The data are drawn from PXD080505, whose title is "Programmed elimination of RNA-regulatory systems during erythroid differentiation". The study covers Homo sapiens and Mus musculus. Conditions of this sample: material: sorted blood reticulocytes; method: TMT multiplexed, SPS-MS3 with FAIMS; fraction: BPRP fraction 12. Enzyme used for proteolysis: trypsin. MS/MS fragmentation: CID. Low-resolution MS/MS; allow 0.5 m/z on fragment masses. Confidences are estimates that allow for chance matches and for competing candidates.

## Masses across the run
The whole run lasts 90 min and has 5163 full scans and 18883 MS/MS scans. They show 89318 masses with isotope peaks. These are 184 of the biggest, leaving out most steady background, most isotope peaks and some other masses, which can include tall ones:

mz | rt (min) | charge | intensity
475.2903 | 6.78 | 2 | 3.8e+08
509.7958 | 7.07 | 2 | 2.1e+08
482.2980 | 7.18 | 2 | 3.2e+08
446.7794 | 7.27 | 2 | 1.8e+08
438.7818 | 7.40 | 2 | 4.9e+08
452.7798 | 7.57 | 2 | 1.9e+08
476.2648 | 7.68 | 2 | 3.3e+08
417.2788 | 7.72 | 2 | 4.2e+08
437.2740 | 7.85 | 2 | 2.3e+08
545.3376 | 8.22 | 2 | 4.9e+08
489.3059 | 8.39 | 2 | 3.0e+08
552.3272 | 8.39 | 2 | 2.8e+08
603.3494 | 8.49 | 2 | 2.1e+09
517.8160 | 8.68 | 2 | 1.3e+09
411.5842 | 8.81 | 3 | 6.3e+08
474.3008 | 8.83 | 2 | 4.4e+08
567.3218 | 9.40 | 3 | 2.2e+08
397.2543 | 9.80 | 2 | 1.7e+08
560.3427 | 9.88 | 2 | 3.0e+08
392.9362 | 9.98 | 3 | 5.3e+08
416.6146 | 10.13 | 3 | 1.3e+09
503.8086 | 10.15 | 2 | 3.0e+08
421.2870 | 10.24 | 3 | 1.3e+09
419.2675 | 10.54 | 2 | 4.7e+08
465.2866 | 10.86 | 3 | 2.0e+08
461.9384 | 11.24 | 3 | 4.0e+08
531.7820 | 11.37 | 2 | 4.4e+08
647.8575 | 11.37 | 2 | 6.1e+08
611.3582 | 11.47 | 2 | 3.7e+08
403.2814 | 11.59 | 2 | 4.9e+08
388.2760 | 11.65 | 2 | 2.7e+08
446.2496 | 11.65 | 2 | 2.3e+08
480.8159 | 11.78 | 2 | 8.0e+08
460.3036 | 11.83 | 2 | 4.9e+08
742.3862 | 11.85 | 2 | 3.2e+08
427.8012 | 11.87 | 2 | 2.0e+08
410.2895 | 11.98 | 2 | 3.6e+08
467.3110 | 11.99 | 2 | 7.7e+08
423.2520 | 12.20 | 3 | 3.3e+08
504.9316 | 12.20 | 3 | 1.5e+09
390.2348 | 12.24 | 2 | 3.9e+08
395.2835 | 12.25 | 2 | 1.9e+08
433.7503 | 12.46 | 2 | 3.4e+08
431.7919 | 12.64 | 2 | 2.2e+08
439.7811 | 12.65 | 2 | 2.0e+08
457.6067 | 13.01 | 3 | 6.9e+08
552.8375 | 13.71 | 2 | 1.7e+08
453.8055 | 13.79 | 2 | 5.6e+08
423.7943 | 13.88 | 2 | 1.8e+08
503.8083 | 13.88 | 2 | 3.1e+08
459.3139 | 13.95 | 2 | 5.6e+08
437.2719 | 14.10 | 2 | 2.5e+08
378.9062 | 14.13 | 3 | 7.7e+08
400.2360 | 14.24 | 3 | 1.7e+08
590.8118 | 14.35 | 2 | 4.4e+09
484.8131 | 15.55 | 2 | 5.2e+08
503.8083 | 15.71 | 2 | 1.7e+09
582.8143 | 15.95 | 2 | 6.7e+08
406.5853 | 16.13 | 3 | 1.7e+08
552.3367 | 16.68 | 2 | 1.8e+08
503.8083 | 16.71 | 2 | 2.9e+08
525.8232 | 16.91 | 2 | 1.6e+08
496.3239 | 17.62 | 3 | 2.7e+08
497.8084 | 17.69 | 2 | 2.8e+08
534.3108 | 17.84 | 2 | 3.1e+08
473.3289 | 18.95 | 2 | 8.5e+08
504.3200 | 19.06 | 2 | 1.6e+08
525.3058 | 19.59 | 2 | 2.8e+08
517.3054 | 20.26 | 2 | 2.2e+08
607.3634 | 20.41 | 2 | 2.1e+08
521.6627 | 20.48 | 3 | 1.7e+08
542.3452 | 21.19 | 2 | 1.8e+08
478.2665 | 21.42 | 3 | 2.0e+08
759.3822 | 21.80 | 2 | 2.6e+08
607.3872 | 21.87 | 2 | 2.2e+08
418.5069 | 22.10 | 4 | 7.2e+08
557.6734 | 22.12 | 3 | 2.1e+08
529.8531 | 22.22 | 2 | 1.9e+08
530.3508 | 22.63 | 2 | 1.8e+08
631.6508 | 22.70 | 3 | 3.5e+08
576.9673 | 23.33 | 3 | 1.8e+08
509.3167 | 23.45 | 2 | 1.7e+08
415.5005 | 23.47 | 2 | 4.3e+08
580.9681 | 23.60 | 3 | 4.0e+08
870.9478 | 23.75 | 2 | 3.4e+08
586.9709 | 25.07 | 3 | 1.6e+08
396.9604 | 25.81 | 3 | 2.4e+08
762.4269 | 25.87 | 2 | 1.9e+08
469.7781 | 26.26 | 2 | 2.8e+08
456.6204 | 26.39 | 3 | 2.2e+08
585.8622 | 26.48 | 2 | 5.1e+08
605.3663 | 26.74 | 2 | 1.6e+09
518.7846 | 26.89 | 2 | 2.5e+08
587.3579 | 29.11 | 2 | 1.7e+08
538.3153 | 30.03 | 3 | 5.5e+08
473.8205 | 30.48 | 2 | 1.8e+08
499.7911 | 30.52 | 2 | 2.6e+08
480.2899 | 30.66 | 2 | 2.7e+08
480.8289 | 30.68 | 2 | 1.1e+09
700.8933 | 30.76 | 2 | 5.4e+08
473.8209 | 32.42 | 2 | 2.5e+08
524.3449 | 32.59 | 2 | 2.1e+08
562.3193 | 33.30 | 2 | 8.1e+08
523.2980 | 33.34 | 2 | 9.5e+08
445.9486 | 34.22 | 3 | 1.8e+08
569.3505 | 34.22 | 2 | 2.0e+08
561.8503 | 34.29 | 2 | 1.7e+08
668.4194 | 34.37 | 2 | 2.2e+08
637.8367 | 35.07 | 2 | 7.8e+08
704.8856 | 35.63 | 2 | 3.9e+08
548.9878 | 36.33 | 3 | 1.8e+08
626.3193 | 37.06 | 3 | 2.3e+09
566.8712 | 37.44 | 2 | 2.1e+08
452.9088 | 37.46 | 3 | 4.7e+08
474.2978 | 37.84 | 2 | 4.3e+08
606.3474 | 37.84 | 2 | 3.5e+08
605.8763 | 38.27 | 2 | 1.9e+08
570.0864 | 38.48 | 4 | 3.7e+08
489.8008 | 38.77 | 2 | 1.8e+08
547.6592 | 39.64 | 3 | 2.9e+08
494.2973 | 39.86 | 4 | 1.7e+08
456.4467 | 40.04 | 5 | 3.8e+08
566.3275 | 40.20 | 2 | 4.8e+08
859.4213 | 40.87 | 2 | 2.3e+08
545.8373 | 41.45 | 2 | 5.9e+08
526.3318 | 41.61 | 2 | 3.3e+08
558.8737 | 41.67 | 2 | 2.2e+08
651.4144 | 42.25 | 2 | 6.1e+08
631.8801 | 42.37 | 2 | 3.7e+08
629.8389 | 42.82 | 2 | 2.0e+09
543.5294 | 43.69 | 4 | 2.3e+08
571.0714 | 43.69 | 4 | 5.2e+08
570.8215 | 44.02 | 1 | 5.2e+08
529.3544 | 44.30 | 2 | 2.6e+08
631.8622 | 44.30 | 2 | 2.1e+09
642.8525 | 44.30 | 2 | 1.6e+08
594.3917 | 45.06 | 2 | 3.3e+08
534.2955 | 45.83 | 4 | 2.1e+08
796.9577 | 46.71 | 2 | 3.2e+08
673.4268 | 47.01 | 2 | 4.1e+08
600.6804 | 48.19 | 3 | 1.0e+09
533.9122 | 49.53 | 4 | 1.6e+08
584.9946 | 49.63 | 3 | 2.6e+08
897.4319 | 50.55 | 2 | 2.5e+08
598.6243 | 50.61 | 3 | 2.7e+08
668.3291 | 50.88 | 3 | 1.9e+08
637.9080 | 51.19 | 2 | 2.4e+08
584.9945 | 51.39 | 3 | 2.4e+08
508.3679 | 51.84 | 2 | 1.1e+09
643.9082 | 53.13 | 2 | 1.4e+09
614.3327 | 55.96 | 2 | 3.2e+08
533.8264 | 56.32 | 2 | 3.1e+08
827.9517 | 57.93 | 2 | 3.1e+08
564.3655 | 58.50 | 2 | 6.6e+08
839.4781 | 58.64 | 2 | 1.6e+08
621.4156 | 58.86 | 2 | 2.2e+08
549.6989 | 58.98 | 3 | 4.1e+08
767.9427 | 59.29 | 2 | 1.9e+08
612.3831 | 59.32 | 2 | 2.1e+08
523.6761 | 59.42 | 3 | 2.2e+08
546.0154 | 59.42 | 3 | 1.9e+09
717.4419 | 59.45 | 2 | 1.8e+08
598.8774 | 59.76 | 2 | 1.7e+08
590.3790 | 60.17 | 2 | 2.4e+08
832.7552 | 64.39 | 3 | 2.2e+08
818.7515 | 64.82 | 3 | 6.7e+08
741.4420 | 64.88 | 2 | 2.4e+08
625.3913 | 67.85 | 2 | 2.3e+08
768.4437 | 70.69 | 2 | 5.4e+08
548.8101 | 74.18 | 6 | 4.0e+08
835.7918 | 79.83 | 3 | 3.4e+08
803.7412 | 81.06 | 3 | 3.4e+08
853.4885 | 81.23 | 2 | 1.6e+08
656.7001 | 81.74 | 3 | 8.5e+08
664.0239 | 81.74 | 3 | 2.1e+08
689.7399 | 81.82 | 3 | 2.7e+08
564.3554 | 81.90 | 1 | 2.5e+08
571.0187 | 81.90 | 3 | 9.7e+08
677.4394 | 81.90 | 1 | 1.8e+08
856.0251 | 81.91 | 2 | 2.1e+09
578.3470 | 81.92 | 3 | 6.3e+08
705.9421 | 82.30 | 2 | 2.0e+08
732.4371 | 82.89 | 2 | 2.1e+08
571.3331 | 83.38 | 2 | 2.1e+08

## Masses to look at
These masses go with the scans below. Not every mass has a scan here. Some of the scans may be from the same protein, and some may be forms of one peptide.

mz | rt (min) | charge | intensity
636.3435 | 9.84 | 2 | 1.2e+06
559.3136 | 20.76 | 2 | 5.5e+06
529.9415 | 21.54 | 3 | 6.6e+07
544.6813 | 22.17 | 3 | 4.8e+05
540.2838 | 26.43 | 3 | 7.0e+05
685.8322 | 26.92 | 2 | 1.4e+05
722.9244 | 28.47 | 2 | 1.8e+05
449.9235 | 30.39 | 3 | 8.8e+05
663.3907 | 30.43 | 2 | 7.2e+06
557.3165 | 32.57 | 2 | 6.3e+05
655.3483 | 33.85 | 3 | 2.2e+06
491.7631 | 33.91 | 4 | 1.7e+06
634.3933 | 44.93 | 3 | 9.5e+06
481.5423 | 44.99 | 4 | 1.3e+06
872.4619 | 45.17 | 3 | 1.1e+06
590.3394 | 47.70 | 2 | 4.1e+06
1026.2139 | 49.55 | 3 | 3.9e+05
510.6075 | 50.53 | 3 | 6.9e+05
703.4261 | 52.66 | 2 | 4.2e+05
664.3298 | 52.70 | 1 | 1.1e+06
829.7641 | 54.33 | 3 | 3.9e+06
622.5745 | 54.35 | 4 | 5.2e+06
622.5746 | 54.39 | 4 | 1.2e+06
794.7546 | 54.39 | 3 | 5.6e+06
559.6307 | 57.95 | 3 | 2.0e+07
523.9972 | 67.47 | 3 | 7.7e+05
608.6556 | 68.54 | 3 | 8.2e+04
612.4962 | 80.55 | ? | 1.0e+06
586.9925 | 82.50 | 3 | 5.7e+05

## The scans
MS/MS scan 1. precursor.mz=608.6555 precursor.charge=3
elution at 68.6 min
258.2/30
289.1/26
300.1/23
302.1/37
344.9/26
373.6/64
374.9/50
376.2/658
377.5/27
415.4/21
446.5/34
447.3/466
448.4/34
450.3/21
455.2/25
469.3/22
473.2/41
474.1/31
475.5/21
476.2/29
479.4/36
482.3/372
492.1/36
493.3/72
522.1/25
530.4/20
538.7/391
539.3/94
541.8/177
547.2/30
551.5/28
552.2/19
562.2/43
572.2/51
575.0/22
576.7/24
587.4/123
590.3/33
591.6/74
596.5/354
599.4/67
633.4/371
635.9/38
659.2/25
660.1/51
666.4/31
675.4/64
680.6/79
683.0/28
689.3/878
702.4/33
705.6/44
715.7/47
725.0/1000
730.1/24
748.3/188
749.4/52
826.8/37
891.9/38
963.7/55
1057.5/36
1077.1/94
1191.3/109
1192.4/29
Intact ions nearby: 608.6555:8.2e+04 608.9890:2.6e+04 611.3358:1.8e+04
What each peak is:
ion	m/z
y1	376.2
y2	447.3
y2 iso1	448.4
b7++	482.3
b8++	538.7
b9-H2O++	587.4
b9++	596.5
y3	633.4
b10++	689.3
b11++	725.0
y4	748.3
y4 iso1	749.4
b9	1191.3
b9 iso1	1192.4
Suggested sequence: (+229.16)-ASNGWM(+15.99)ALDWAK(+229.16)
Est. probability: 90%
From: 3'-5' RNA helicase YTHDC2 (Ythdc2, B2RR83)

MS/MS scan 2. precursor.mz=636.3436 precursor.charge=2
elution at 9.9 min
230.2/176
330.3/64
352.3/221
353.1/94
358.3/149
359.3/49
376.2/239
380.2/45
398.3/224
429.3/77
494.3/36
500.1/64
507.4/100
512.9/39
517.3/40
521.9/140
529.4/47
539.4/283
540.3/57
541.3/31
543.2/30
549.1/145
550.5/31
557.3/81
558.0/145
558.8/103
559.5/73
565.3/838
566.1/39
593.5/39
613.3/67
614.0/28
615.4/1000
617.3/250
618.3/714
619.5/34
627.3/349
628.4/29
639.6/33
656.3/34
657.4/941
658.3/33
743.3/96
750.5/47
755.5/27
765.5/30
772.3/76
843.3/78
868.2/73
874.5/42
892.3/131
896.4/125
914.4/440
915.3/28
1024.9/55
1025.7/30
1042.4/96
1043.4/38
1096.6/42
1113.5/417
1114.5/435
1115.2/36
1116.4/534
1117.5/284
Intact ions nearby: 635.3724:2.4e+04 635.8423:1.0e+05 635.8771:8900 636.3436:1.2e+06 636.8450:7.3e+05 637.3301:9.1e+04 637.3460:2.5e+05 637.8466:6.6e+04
What each peak is: no ion series assigned
Suggested sequence: unassigned

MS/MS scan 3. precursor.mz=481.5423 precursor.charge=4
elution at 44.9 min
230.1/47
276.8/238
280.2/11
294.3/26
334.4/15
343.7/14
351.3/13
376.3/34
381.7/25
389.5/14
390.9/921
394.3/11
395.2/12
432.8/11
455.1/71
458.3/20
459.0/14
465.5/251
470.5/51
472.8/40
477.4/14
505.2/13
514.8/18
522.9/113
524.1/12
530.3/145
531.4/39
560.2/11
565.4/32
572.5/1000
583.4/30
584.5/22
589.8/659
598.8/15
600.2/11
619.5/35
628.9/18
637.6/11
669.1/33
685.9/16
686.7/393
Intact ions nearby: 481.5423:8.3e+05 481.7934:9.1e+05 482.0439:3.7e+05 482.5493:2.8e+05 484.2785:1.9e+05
What each peak is:
ion	m/z
b1++	294.3
y1	376.3
y5++	390.9
b4++	458.3
y3	530.3
y3 iso1	531.4
b6++	572.5
y9++	619.5
y10++	669.1
b2	686.7
Suggested sequence: (+229.16)-K(+229.16)VTQLDLDGPK(+229.16) with a sodium ion in place of a proton (+21.982 Da) (unlocalised)
Est. probability: 90%
From: 28 kDa heat- and acid-stable phosphoprotein (Pdap1, Q3UHX2)

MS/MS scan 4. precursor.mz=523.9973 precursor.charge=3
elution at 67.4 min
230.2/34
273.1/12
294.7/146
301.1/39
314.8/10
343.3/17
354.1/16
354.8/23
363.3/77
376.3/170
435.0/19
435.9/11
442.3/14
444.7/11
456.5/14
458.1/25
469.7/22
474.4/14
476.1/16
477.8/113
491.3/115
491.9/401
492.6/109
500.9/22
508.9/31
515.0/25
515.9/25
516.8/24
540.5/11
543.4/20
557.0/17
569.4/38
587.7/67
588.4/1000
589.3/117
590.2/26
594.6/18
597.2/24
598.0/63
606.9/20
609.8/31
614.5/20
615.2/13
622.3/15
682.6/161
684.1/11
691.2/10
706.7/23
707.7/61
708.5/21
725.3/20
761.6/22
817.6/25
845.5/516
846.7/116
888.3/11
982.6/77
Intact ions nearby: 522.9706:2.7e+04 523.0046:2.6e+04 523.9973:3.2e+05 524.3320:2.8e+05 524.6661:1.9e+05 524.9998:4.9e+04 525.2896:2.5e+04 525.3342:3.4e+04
What each peak is:
ion	m/z
y3++	294.7
y4++	363.3
y1	376.3
y2	491.3
b6++	491.9
b3	569.4
y3	588.4
y3 iso1	589.3
b8++	598.0
b4	682.6
b5	845.5
b5 iso1	846.7
b6	982.6
Suggested sequence: (+229.16)-LILLYHPDK(+229.16)
Est. probability: 99%
From: DnaJ homolog subfamily C member 24 (Dnajc24, Q91ZF0)

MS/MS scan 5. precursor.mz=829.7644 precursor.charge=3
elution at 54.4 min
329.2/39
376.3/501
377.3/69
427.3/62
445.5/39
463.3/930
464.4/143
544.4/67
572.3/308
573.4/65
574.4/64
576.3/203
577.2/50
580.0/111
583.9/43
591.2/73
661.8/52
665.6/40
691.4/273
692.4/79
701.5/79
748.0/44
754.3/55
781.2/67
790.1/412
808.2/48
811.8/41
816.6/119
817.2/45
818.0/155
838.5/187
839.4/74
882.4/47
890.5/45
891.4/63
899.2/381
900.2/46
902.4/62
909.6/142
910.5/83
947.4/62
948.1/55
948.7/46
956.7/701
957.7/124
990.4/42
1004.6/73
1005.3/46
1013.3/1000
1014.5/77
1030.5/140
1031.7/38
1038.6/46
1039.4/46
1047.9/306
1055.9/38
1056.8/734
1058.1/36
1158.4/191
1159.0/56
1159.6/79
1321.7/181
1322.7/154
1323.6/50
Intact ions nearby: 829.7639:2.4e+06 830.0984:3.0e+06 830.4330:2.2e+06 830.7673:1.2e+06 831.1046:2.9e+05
What each peak is:
ion	m/z
y1	376.3
y1 iso1	377.3
y2	463.3
y2 iso1	464.4
a3	544.4
b3	572.3
b3 iso1	573.4
y3	576.3
y3 iso1	577.2
b9++	580.0
y8++	583.9
y4	691.4
y4 iso1	692.4
b12++	790.1
b13-H2O++	816.6
y5	838.5
y5 iso1	839.4
b14++	899.2
b6	902.4
y6	909.6
y6 iso1	910.5
b15++	956.7
b16++	1013.3
b7	1030.5
b7 iso1	1031.7
y7	1038.6
b17++	1056.8
b10	1321.7
b10 iso1	1322.7
Suggested sequence: (+229.16)-QTIENSQGAYQEAFDISK(+229.16)
Est. probability: 99%
From: 14-3-3 protein theta (Ywhaq, P68254)

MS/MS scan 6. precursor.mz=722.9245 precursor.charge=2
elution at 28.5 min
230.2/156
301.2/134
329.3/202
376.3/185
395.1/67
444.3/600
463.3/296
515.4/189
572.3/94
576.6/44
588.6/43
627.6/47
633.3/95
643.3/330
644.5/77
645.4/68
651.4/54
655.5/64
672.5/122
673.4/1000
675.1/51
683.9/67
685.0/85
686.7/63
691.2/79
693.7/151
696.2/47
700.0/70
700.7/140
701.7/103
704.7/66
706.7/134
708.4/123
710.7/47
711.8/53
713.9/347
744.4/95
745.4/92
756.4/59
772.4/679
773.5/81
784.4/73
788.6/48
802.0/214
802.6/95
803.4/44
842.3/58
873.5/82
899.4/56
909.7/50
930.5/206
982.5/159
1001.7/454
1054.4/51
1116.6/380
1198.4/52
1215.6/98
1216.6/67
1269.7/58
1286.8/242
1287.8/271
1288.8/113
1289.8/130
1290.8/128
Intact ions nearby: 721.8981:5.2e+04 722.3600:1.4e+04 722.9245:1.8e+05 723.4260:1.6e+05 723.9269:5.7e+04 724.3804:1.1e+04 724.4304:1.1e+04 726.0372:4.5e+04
What each peak is:
ion	m/z
a1	301.2
b1	329.3
y1	376.3
b2	444.3
y2	463.3
b3	515.4
b4	572.3
y3	576.6
b5	643.3
b5 iso1	644.5
y4-H2O	655.5
y4	673.4
precursor-H2O++	713.9
a6	744.4
b6	772.4
b6 iso1	773.5
y5-H2O	784.4
y5	802.6
y6	873.5
y7	930.5
b8	982.5
y8	1001.7
y9	1116.6
Suggested sequence: (+229.16)-VDAGAEPISK(+229.16)
Est. probability: 99%
From: tRNA methyltransferase 10 homolog A (Trmt10a, Q8C1Z8)

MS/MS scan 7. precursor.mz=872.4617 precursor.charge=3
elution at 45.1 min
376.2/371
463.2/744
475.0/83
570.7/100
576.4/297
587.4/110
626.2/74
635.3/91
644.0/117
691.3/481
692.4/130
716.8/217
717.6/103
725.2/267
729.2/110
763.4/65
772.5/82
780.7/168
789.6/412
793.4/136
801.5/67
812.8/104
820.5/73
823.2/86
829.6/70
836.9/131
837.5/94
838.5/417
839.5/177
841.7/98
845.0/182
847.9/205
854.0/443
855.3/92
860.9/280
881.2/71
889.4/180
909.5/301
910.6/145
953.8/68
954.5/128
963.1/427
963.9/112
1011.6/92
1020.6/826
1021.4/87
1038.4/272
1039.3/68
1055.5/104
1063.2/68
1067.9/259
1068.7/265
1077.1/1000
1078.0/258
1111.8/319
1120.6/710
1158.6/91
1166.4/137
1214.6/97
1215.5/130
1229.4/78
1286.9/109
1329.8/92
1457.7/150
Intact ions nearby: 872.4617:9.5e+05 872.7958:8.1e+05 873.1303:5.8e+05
Relative to scan 5, the neutral mass is about 128.09 Da heavier. Recurring here: scan 5's y1, y2, y3, y4, y5, y6 and y7. Shifted by that mass, divided by the ion's charge: scan 5's b7 to 1158.6 (b8 here), b9++ to 644.0 (b10++ here), b12++ to 854.0 (b13++ here), b14++ to 963.1 (b15++ here), b15++ to 1020.6 (b16++ here).
What each peak is:
ion	m/z
y1	376.2
y2	463.2
y3	576.4
b3	587.4
b10++	644.0
y4	691.3
y4 iso1	692.4
b11-NH3++ or b11-H2O++	716.8
b11++	725.2
y11++	729.2
b12++	789.6
y12++	793.4
a5	801.5
y5-H2O	820.5
b5	829.6
y13++	836.9
y5	838.5
y5 iso1	839.5
b13-H2O++	845.0
b13++	854.0
b14++	889.4
y6	909.5
y6 iso1	910.6
b15-H2O++	953.8
b15++	963.1
b16-H2O++	1011.6
b16++	1020.6
y7	1038.4
y7 iso1	1039.3
b17-H2O++	1067.9
b17++	1077.1
b18++	1120.6
b8	1158.6
y8	1166.4
b9	1215.5
y11	1457.7
Suggested sequence: K(+229.16)QTIENSQGAYQEAFDISK(+229.16)
Est. probability: 85%
Close rivals: (+229.16)-KQTIENSQGAYQEAFDISK(+229.16), probability 10%
The fragments leave the site open.
From: 14-3-3 protein theta (Ywhaq, P68254)

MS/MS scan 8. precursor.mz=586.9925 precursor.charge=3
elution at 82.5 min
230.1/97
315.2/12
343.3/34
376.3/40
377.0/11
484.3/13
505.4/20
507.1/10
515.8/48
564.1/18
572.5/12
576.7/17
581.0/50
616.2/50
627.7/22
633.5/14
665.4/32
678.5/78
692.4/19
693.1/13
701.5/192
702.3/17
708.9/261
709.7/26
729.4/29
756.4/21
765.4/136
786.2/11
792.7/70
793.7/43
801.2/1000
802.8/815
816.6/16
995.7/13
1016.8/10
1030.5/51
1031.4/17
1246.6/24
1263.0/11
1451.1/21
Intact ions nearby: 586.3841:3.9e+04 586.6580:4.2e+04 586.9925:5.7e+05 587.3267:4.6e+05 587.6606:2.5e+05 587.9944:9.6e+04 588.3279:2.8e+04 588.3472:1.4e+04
What each peak is: no ion series assigned
Suggested sequence: none found

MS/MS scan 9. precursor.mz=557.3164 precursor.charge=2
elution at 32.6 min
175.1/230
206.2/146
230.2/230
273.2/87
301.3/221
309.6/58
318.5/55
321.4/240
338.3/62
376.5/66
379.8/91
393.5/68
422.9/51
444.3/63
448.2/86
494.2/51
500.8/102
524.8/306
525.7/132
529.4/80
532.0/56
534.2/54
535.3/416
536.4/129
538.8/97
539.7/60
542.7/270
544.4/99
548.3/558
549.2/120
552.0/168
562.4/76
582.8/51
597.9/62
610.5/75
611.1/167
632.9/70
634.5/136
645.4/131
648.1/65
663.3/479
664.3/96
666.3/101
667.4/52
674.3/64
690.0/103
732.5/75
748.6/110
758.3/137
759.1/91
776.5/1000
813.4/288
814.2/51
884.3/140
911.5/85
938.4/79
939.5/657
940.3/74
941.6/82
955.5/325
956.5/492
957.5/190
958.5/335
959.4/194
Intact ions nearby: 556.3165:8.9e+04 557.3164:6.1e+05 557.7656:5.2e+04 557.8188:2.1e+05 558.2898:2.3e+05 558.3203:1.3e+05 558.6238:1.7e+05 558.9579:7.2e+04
What each peak is:
ion	m/z
y1	175.1
a1	273.2
b1	301.3
y2	338.3
b2	448.2
b3-H2O	544.4
precursor-H2O++	548.3
y4	552.0
b3	562.4
b4-H2O	645.4
b4	663.3
b4 iso1	664.3
y5	666.3
y5 iso1	667.4
b5-H2O	758.3
b5	776.5
y6	813.4
y6 iso1	814.2
b6	939.5
b6 iso1	940.3
Suggested sequence: (+229.16)-AFNTLYR
Est. probability: 99%
From: Metal regulatory transcription factor 1 (Mtf1, Q07243)

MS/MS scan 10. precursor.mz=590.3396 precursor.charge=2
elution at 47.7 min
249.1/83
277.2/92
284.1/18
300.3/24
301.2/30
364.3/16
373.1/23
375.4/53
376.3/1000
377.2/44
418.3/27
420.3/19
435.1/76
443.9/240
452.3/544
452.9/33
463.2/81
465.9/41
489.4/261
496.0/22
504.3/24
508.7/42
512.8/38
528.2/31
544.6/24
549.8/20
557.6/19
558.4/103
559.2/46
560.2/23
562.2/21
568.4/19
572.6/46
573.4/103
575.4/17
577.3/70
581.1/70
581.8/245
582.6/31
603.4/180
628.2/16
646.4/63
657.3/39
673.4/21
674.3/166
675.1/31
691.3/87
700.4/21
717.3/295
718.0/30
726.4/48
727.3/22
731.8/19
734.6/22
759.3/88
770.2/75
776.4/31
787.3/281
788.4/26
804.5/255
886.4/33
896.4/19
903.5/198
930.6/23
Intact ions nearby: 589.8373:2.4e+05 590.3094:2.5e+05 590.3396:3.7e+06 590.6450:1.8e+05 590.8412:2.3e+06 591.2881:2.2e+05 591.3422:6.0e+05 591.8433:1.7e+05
What each peak is:
ion	m/z
a2	249.1
b2	277.2
y1	376.3
y1 iso1	377.2
y5++	452.3
b3	463.2
y2	489.4
b4	577.3
y3	603.4
b5-NH3	674.3
b5-NH3 iso1	675.1
b5	691.3
y4-NH3	700.4
y4	717.3
a6	776.4
b6-NH3	787.3
b6-NH3 iso1	788.4
b6	804.5
y5	903.5
Suggested sequence: YLWNNIK(+229.16)
Est. probability: 99%
From: Calpain small subunit 1 (Capns1, O88456) (or a close relative)

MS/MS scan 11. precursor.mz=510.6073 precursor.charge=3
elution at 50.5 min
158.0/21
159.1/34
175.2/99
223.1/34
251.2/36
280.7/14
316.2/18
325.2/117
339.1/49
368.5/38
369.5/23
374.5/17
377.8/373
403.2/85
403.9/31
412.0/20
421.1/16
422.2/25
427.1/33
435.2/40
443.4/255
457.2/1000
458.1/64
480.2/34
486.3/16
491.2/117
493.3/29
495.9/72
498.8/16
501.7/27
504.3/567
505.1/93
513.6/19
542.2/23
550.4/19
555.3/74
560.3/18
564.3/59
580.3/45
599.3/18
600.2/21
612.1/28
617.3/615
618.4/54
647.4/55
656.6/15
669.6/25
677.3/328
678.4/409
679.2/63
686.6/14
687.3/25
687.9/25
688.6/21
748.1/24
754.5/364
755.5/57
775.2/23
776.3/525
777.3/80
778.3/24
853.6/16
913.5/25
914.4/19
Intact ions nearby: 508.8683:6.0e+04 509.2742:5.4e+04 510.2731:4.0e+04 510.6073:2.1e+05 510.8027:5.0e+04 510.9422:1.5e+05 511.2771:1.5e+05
What each peak is:
ion	m/z
imm. W	159.1
y1	175.2
y6++	377.8
y3	403.2
b5++	457.2
b2	491.2
y4	504.3
b7++	564.3
y5	617.3
y5 iso1	618.4
b3	677.3
b9++	678.4
y6	754.5
y6 iso1	755.5
b4	776.3
b4 iso1	777.3
b5	913.5
Suggested sequence: (+229.16)-TC(+57.02)WVHITLDR
Est. probability: 99%
From: E3 ubiquitin-protein ligase TRIM21 (Trim21, Q62191)

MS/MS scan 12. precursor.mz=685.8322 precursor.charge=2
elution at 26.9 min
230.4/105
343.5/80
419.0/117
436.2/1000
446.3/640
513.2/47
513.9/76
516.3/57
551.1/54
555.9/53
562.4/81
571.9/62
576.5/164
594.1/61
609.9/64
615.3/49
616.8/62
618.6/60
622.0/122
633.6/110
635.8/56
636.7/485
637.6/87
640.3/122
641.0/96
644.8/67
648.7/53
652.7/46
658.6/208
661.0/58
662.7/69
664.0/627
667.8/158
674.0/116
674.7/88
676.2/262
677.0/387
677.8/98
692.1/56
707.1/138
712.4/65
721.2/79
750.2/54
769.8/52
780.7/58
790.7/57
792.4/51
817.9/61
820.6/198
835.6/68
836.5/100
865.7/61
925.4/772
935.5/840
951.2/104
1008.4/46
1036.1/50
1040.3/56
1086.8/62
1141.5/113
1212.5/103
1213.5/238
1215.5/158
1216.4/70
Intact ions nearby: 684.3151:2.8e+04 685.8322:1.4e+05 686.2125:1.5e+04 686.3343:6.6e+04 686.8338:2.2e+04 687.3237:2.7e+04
What each peak is:
ion	m/z
y3	436.2
b2	446.3
precursor-H2O++	677.0
y6	721.2
b6	820.6
y8	925.4
b7	935.5
Suggested sequence: (+229.16)-TDGFGIDTC(+57.02)R
Est. probability: 99%
From: Calpain small subunit 1 (Capns1, O88456)

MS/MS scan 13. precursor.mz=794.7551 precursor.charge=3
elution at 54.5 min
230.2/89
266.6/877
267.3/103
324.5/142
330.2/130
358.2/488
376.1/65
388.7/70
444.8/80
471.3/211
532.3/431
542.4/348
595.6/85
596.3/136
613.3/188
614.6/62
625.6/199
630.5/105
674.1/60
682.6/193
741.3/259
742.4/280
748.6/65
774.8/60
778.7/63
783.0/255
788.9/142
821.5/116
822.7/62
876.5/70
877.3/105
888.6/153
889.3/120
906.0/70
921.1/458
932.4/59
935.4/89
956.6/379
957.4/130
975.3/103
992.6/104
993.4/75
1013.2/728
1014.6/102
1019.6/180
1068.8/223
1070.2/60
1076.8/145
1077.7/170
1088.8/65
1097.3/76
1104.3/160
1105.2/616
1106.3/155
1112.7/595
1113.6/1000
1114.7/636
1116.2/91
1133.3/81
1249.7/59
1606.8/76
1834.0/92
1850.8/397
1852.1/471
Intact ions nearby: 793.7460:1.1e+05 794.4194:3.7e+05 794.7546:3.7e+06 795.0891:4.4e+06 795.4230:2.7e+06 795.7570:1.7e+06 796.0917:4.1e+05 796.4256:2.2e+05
What each peak is:
ion	m/z
y2++	266.6
y3++	324.5
a1	330.2
b1	358.2
y4++	388.7
b2	471.3
y2	532.3
b3	542.4
b9++	595.6
b4	613.3
y9++	625.6
b10-H2O++	630.5
y10++	682.6
b5	741.3
precursor-H2O+++	788.9
y12++	821.5
y13-H2O++	876.5
b6	888.6
y14++	921.1
y15++	956.6
y6	992.6
y6 iso1	993.4
y16++	1013.2
b7	1019.6
b16++	1104.3
y9	1249.7
b13	1606.8
b15	1850.8
Suggested sequence: (+229.16)-QLAAQFMNGSLSEEDK(+229.16)R
Est. probability: 99%
From: BH3-interacting domain death agonist (Bid, P70444)

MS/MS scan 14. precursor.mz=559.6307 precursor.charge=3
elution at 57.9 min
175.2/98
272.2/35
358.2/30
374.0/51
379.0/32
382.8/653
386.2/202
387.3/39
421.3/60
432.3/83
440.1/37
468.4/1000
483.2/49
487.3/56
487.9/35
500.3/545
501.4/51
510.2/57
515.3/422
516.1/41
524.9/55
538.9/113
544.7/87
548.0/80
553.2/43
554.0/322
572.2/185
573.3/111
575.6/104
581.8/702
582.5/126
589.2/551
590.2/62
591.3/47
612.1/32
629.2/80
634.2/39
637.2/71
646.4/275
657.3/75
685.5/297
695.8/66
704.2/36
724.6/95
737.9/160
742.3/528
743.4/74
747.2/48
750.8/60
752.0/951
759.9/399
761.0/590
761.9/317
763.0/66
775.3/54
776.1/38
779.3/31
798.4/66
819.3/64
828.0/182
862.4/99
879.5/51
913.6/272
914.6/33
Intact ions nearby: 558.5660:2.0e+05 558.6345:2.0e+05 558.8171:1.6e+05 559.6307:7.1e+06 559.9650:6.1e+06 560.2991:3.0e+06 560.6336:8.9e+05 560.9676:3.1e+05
What each peak is:
ion	m/z
y1	175.2
a2	358.2
y3 or b2	386.2
b7++	468.4
y4-NH3	483.2
a3	487.3
y4	500.3
y4 iso1	501.4
b3	515.3
b3 iso1	516.1
b8++	524.9
y9++	553.2
b4	572.2
y10++	581.8
b9++	589.2
y5	629.2
y11++ or b10++	646.4
b5	685.5
y12++	695.8
y6	742.3
y6 iso1	743.4
b12++	752.0
b6	798.4
y7	879.5
Suggested sequence: (+229.16)-GVEGLIDIENPNR plus a sodium ion in place of a proton (+21.982 Da), site not determined
Est. probability: 90%
From: 28 kDa heat- and acid-stable phosphoprotein (Pdap1, Q3UHX2)

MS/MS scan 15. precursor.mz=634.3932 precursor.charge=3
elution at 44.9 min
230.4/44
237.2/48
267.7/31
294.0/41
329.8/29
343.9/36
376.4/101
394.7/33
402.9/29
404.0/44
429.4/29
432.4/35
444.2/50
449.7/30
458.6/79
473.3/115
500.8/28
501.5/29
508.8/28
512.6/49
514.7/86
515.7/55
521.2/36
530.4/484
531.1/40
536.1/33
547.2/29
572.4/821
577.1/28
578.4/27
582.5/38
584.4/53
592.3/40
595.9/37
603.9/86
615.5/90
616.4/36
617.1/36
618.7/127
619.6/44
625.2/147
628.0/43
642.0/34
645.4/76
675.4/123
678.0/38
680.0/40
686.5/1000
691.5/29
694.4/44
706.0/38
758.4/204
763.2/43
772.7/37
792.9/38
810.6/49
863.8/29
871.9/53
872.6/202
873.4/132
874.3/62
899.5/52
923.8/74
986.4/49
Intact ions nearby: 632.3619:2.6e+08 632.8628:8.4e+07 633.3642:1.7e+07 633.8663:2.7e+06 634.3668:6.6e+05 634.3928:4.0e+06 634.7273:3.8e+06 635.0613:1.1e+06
Compared with scan 3, the neutral mass is about 21.98 Da lighter. Recurring here: that scan's b6++, y1 and y3.
What each peak is:
ion	m/z
y1	376.4
y2	473.3
b5++	514.7
y3	530.4
b6++	572.4
y4	645.4
b2 or b8++	686.5
y5	758.4
Suggested sequence: (+229.16)-K(+229.16)VTQLDLDGPK(+229.16)
Est. probability: 99%
From: 28 kDa heat- and acid-stable phosphoprotein (Pdap1, Q3UHX2)

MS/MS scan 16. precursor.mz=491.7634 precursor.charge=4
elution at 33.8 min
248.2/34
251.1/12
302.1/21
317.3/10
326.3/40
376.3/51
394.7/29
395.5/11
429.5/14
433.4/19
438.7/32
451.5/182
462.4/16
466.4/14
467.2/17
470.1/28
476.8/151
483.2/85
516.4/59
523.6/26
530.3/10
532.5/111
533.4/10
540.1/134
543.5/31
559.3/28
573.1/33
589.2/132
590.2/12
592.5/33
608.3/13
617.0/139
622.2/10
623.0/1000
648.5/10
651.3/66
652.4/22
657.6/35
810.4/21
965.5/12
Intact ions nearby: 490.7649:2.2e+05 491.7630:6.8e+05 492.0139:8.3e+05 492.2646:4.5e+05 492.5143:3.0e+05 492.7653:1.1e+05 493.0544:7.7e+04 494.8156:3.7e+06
What each peak is:
ion	m/z
y3++	326.3
y1	376.3
y4++	394.7
y5++	451.5
b8++	532.5
y7++	559.3
b9++	589.2
y3	651.3
y3 iso1	652.4
b10++	657.6
Suggested sequence: (+229.16)-GTFAQLSELHC(+57.02)DK(+229.16)
Est. probability: 98%
From: Hemoglobin subunit gamma-2 (HBG2, P69892, Homo sapiens) (or a close relative)

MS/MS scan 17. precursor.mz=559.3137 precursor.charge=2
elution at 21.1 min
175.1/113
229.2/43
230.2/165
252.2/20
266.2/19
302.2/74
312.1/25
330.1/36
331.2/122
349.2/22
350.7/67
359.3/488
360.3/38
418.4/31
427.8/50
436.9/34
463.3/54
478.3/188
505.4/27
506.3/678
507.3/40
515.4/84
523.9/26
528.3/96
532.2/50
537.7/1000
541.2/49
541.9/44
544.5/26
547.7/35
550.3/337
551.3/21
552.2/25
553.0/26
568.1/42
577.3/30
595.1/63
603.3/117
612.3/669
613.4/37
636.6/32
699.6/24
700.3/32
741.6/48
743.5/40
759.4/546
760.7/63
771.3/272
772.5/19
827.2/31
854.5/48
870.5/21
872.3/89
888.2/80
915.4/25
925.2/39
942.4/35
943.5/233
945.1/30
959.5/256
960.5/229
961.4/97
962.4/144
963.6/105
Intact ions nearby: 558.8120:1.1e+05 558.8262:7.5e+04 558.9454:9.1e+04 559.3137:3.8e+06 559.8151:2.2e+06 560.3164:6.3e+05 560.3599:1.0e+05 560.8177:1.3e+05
What each peak is:
ion	m/z
y1	175.1
y2-NH3	229.2
y3-NH3	330.1
a1	331.2
b1	359.3
b1 iso1	360.3
a2	478.3
b2	506.3
b2 iso1	507.3
y5	515.4
precursor-H2O++	550.3
b3	603.3
y6	612.3
y6 iso1	613.4
b4	700.3
a5	743.5
y7	759.4
b5	771.3
b5 iso1	772.5
b6-H2O	854.5
b6	872.3
b7	943.5
Suggested sequence: (+229.16)-EFPPATAR
Est. probability: 99%
From: Proteasome inhibitor PI31 subunit (Psmf1, Q8BHL8)

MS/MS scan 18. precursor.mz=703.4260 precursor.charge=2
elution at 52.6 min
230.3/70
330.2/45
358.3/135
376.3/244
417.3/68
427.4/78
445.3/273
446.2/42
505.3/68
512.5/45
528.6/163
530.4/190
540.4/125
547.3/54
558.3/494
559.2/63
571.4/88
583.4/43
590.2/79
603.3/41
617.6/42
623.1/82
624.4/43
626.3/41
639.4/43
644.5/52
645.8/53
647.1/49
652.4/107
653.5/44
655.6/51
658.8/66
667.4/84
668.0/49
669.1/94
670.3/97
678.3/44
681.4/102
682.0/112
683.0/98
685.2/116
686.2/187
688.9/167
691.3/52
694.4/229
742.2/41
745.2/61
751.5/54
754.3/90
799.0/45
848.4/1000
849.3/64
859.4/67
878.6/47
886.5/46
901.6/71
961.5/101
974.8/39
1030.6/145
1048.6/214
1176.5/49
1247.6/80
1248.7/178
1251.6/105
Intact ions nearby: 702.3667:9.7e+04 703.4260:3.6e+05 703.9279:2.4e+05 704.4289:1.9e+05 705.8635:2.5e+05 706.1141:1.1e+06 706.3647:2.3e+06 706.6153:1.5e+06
What each peak is:
ion	m/z
a1	330.2
b1 or y1-H2O	358.3
y1	376.3
a2	417.3
b2-H2O	427.4
b2	445.3
b2 iso1	446.2
y2	505.3
a3	530.4
b3-H2O	540.4
b3	558.3
b3 iso1	559.2
y3	652.4
y3 iso1	653.5
precursor-H2O++	694.4
y4	751.5
y5	848.4
y5 iso1	849.3
b6	901.6
y6	961.5
b7	1030.6
y7	1048.6
Suggested sequence: (+229.16)-QSLPVFEK(+229.16)
Est. probability: 99%
From: 3'-5' RNA helicase YTHDC2 (Ythdc2, B2RR83)

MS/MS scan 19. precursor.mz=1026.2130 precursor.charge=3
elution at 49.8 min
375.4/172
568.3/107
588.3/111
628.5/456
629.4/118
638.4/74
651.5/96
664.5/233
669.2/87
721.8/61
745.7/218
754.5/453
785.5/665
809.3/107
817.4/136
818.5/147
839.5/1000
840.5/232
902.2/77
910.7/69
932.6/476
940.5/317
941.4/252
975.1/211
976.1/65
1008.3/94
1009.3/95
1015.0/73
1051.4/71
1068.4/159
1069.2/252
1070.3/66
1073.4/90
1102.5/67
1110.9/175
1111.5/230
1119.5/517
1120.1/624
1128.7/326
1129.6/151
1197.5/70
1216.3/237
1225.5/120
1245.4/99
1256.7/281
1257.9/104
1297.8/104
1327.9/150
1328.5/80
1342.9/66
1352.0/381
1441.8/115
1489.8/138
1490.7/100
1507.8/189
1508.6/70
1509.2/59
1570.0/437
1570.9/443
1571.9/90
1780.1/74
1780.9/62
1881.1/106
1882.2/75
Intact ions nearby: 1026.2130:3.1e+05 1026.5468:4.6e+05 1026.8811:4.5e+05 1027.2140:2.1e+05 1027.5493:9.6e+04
What each peak is:
ion	m/z
y3	375.4
b4	588.3
y6	628.5
y6 iso1	629.4
b11++	664.5
y14-H2O++	745.7
y14++	754.5
b13++	785.5
b6	817.4
y15++	818.5
y8	839.5
y8 iso1	840.5
y17-H2O++	902.2
b7	932.6
y9	940.5
y18++	975.1
y10	1068.4
b18++	1069.2
y20++	1073.4
b19-H2O++	1110.9
b19++	1119.5
b9	1128.7
b9 iso1	1129.6
b21-H2O++	1216.3
b21++	1225.5
y23++	1245.4
b10	1256.7
b10 iso1	1257.9
y12	1297.8
b11	1327.9
b24-H2O++	1342.9
b24++	1352.0
b12	1441.8
y14-H2O	1489.8
y14-H2O iso1	1490.7
y14	1507.8
y14 iso1	1508.6
b13	1570.0
b13 iso1	1570.9
b15	1780.1
b15 iso1	1780.9
b16	1881.1
b16 iso1	1882.2
Suggested sequence: (+229.16)-TGTVTQDPVQANQPLTQQTPNPGVSLR
Est. probability: 99%
From: Katanin p80 WD40 repeat-containing subunit B1 (Katnb1, Q8BG40)

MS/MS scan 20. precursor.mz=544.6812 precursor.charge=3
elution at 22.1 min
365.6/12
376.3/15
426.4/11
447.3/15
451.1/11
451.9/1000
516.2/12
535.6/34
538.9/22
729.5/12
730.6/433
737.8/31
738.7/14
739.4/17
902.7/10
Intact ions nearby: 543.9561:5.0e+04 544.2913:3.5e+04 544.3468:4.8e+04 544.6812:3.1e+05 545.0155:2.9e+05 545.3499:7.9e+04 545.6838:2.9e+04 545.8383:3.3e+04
What each peak is:
ion	m/z
b4++	451.9
precursor-H2O+++	538.9
y5	730.6
b4	902.7
Suggested sequence: (+229.16)-K(+229.16)VTDPSVAK(+229.16)
Est. probability: 90%
From: Protein O-GlcNAcase (Oga, Q9EQQ9)

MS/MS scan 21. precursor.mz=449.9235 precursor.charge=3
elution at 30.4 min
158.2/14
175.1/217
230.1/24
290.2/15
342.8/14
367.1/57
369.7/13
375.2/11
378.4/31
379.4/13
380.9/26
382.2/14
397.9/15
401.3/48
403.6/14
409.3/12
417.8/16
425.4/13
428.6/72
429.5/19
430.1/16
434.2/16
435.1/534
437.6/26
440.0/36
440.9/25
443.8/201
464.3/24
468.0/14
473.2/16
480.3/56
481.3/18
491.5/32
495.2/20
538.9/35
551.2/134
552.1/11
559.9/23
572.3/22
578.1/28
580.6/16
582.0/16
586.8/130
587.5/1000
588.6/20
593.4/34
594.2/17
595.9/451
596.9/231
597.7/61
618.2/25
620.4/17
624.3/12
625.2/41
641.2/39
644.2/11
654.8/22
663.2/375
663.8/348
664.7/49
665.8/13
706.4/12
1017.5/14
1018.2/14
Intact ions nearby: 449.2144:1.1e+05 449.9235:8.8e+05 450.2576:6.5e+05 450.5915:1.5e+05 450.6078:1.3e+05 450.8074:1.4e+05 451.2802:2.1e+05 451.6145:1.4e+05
What each peak is: no ion series assigned
Suggested sequence: unknown

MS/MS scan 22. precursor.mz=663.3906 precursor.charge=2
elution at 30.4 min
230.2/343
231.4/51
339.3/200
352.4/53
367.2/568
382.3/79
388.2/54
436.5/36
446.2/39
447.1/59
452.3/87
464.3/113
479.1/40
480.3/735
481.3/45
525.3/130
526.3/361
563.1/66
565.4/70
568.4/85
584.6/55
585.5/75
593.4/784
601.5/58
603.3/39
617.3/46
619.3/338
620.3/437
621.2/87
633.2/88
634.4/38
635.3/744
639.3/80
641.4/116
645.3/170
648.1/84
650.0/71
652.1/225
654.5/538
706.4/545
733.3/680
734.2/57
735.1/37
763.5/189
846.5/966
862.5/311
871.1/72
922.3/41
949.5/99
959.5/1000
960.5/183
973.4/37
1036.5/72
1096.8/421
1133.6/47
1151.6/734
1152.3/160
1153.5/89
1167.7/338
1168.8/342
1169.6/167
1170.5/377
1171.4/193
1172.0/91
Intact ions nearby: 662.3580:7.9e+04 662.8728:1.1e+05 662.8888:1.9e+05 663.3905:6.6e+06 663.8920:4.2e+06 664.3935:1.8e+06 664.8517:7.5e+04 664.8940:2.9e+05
What each peak is:
ion	m/z
a1	339.3
b1	367.2
y4-H2O	446.2
y4-NH3	447.1
a2	452.3
y4	464.3
b2	480.3
b2 iso1	481.3
a3	565.4
b3	593.4
y6-NH3	603.3
y6	620.3
y6 iso1	621.2
precursor-H2O++	654.5
b4	706.4
y7	733.3
y7 iso1	734.2
b5	763.5
y8	846.5
b6	862.5
b7	949.5
y9	959.5
y9 iso1	960.5
b8	1036.5
b9-H2O	1133.6
b9	1151.6
Suggested sequence: (+229.16)-HLIIGVSSDR
Est. probability: 95%
From: ATP synthase F(1) complex subunit gamma, mitochondrial (Atp5f1c, Q91VR2)

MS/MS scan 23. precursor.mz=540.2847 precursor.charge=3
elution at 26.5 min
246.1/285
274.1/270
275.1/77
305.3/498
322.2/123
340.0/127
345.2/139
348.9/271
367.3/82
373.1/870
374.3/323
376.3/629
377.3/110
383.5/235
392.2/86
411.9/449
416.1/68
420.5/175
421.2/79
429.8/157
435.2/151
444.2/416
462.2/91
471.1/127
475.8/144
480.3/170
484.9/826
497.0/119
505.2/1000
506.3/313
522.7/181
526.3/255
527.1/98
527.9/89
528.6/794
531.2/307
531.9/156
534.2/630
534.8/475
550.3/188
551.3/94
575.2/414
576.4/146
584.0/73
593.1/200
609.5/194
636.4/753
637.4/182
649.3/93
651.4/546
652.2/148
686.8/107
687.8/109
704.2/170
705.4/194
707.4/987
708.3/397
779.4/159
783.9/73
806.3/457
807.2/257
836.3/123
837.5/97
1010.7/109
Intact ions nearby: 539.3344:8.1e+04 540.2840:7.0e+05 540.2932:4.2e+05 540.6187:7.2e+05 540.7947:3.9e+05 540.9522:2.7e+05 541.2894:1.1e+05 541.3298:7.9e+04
What each peak is:
ion	m/z
b3++	305.3
y2	322.2
b4++	348.9
b1	367.3
b5++	392.2
b6-H2O++	411.9
b6++	421.2
y3	435.2
y8++ or b2-H2O	462.2
b7-H2O++	475.8
b2	480.3
b7++	484.9
b8-H2O++	526.3
precursor-H2O+++	534.2
y4	550.3
b9-H2O++	584.0
b9++	593.1
b3	609.5
b10++	649.3
y5	651.4
y5 iso1	652.2
y6	779.4
y7	836.3
y9	1010.7
Suggested sequence: (+229.16)-HLESSGQTDIFR
Est. probability: 99%
From: Spermatogenesis-defective protein 39 homolog (Vipas39, Q8BGQ1)

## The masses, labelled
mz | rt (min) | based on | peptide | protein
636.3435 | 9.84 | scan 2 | not assigned | -
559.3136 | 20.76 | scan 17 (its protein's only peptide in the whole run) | (+229.16)-EFPPATAR | Psmf1 (rests on one peptide)
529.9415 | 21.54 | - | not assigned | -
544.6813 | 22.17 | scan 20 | (+229.16)-K(+229.16)VTDPSVAK(+229.16) | Oga
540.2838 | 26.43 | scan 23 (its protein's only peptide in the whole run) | (+229.16)-HLESSGQTDIFR | Vipas39 (rests on one peptide)
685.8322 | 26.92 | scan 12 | (+229.16)-TDGFGIDTC(+57.02)R | Capns1
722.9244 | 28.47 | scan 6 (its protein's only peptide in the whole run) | (+229.16)-VDAGAEPISK(+229.16) | Trmt10a (rests on one peptide)
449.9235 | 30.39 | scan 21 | not assigned | -
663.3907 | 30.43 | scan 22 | (+229.16)-HLIIGVSSDR | Atp5f1c
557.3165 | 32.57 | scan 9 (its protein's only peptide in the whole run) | (+229.16)-AFNTLYR | Mtf1 (rests on one peptide)
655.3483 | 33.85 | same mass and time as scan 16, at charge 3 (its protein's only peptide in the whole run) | (+229.16)-GTFAQLSELHC(+57.02)DK(+229.16) | HBG2 (or a close relative) (rests on one peptide)
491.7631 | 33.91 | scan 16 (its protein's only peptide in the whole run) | (+229.16)-GTFAQLSELHC(+57.02)DK(+229.16) | HBG2 (or a close relative) (rests on one peptide)
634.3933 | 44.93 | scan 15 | (+229.16)-K(+229.16)VTQLDLDGPK(+229.16) | Pdap1
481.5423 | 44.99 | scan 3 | (+229.16)-K(+229.16)VTQLDLDGPK(+229.16) + a sodium ion in place of a proton (+21.982 Da) (site open) | Pdap1
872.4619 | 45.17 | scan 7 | K(+229.16)QTIENSQGAYQEAFDISK(+229.16) (site uncertain) | Ywhaq
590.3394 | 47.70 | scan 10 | YLWNNIK(+229.16) | Capns1 (or a close relative)
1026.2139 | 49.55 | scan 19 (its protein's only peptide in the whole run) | (+229.16)-TGTVTQDPVQANQPLTQQTPNPGVSLR | Katnb1 (rests on one peptide)
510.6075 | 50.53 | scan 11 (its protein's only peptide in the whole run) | (+229.16)-TC(+57.02)WVHITLDR | Trim21 (rests on one peptide)
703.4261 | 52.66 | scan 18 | (+229.16)-QSLPVFEK(+229.16) | Ythdc2
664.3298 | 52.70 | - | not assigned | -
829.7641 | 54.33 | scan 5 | (+229.16)-QTIENSQGAYQEAFDISK(+229.16) | Ywhaq
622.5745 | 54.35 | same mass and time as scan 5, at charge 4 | (+229.16)-QTIENSQGAYQEAFDISK(+229.16) | Ywhaq
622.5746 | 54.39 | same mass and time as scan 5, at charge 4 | (+229.16)-QTIENSQGAYQEAFDISK(+229.16) | Ywhaq
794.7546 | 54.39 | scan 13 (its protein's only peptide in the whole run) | (+229.16)-QLAAQFMNGSLSEEDK(+229.16)R | Bid (rests on one peptide)
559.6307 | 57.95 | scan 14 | (+229.16)-GVEGLIDIENPNR with a sodium ion in place of a proton (+21.982 Da); the site is not settled | Pdap1
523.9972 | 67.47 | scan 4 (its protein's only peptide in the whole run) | (+229.16)-LILLYHPDK(+229.16) | Dnajc24 (rests on one peptide)
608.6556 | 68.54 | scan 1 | (+229.16)-ASNGWM(+15.99)ALDWAK(+229.16) | Ythdc2
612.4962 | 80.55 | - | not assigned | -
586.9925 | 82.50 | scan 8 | not assigned | -

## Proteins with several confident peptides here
- Scans 1 and 18: 2 peptides of 3'-5' RNA helicase YTHDC2 (Ythdc2, B2RR83). These scans cover residues 206-213 and 552-563 of its 1445 residues.
- Scans 3, 14 and 15: 2 peptides of 28 kDa heat- and acid-stable phosphoprotein (Pdap1, Q3UHX2). These scans cover residues 76-88 and 95-105 of its 181 residues.
- Scans 5 and 7: 2 peptides of 14-3-3 protein theta (Ywhaq, P68254). These scans cover residues 139-157 of its 245 residues.
- Scans 10 and 12: 2 peptides of Calpain small subunit 1 (Capns1, O88456). These scans cover residues 136-145 and 166-172 of its 268 residues. 1 of the peptides could also come from a close relative.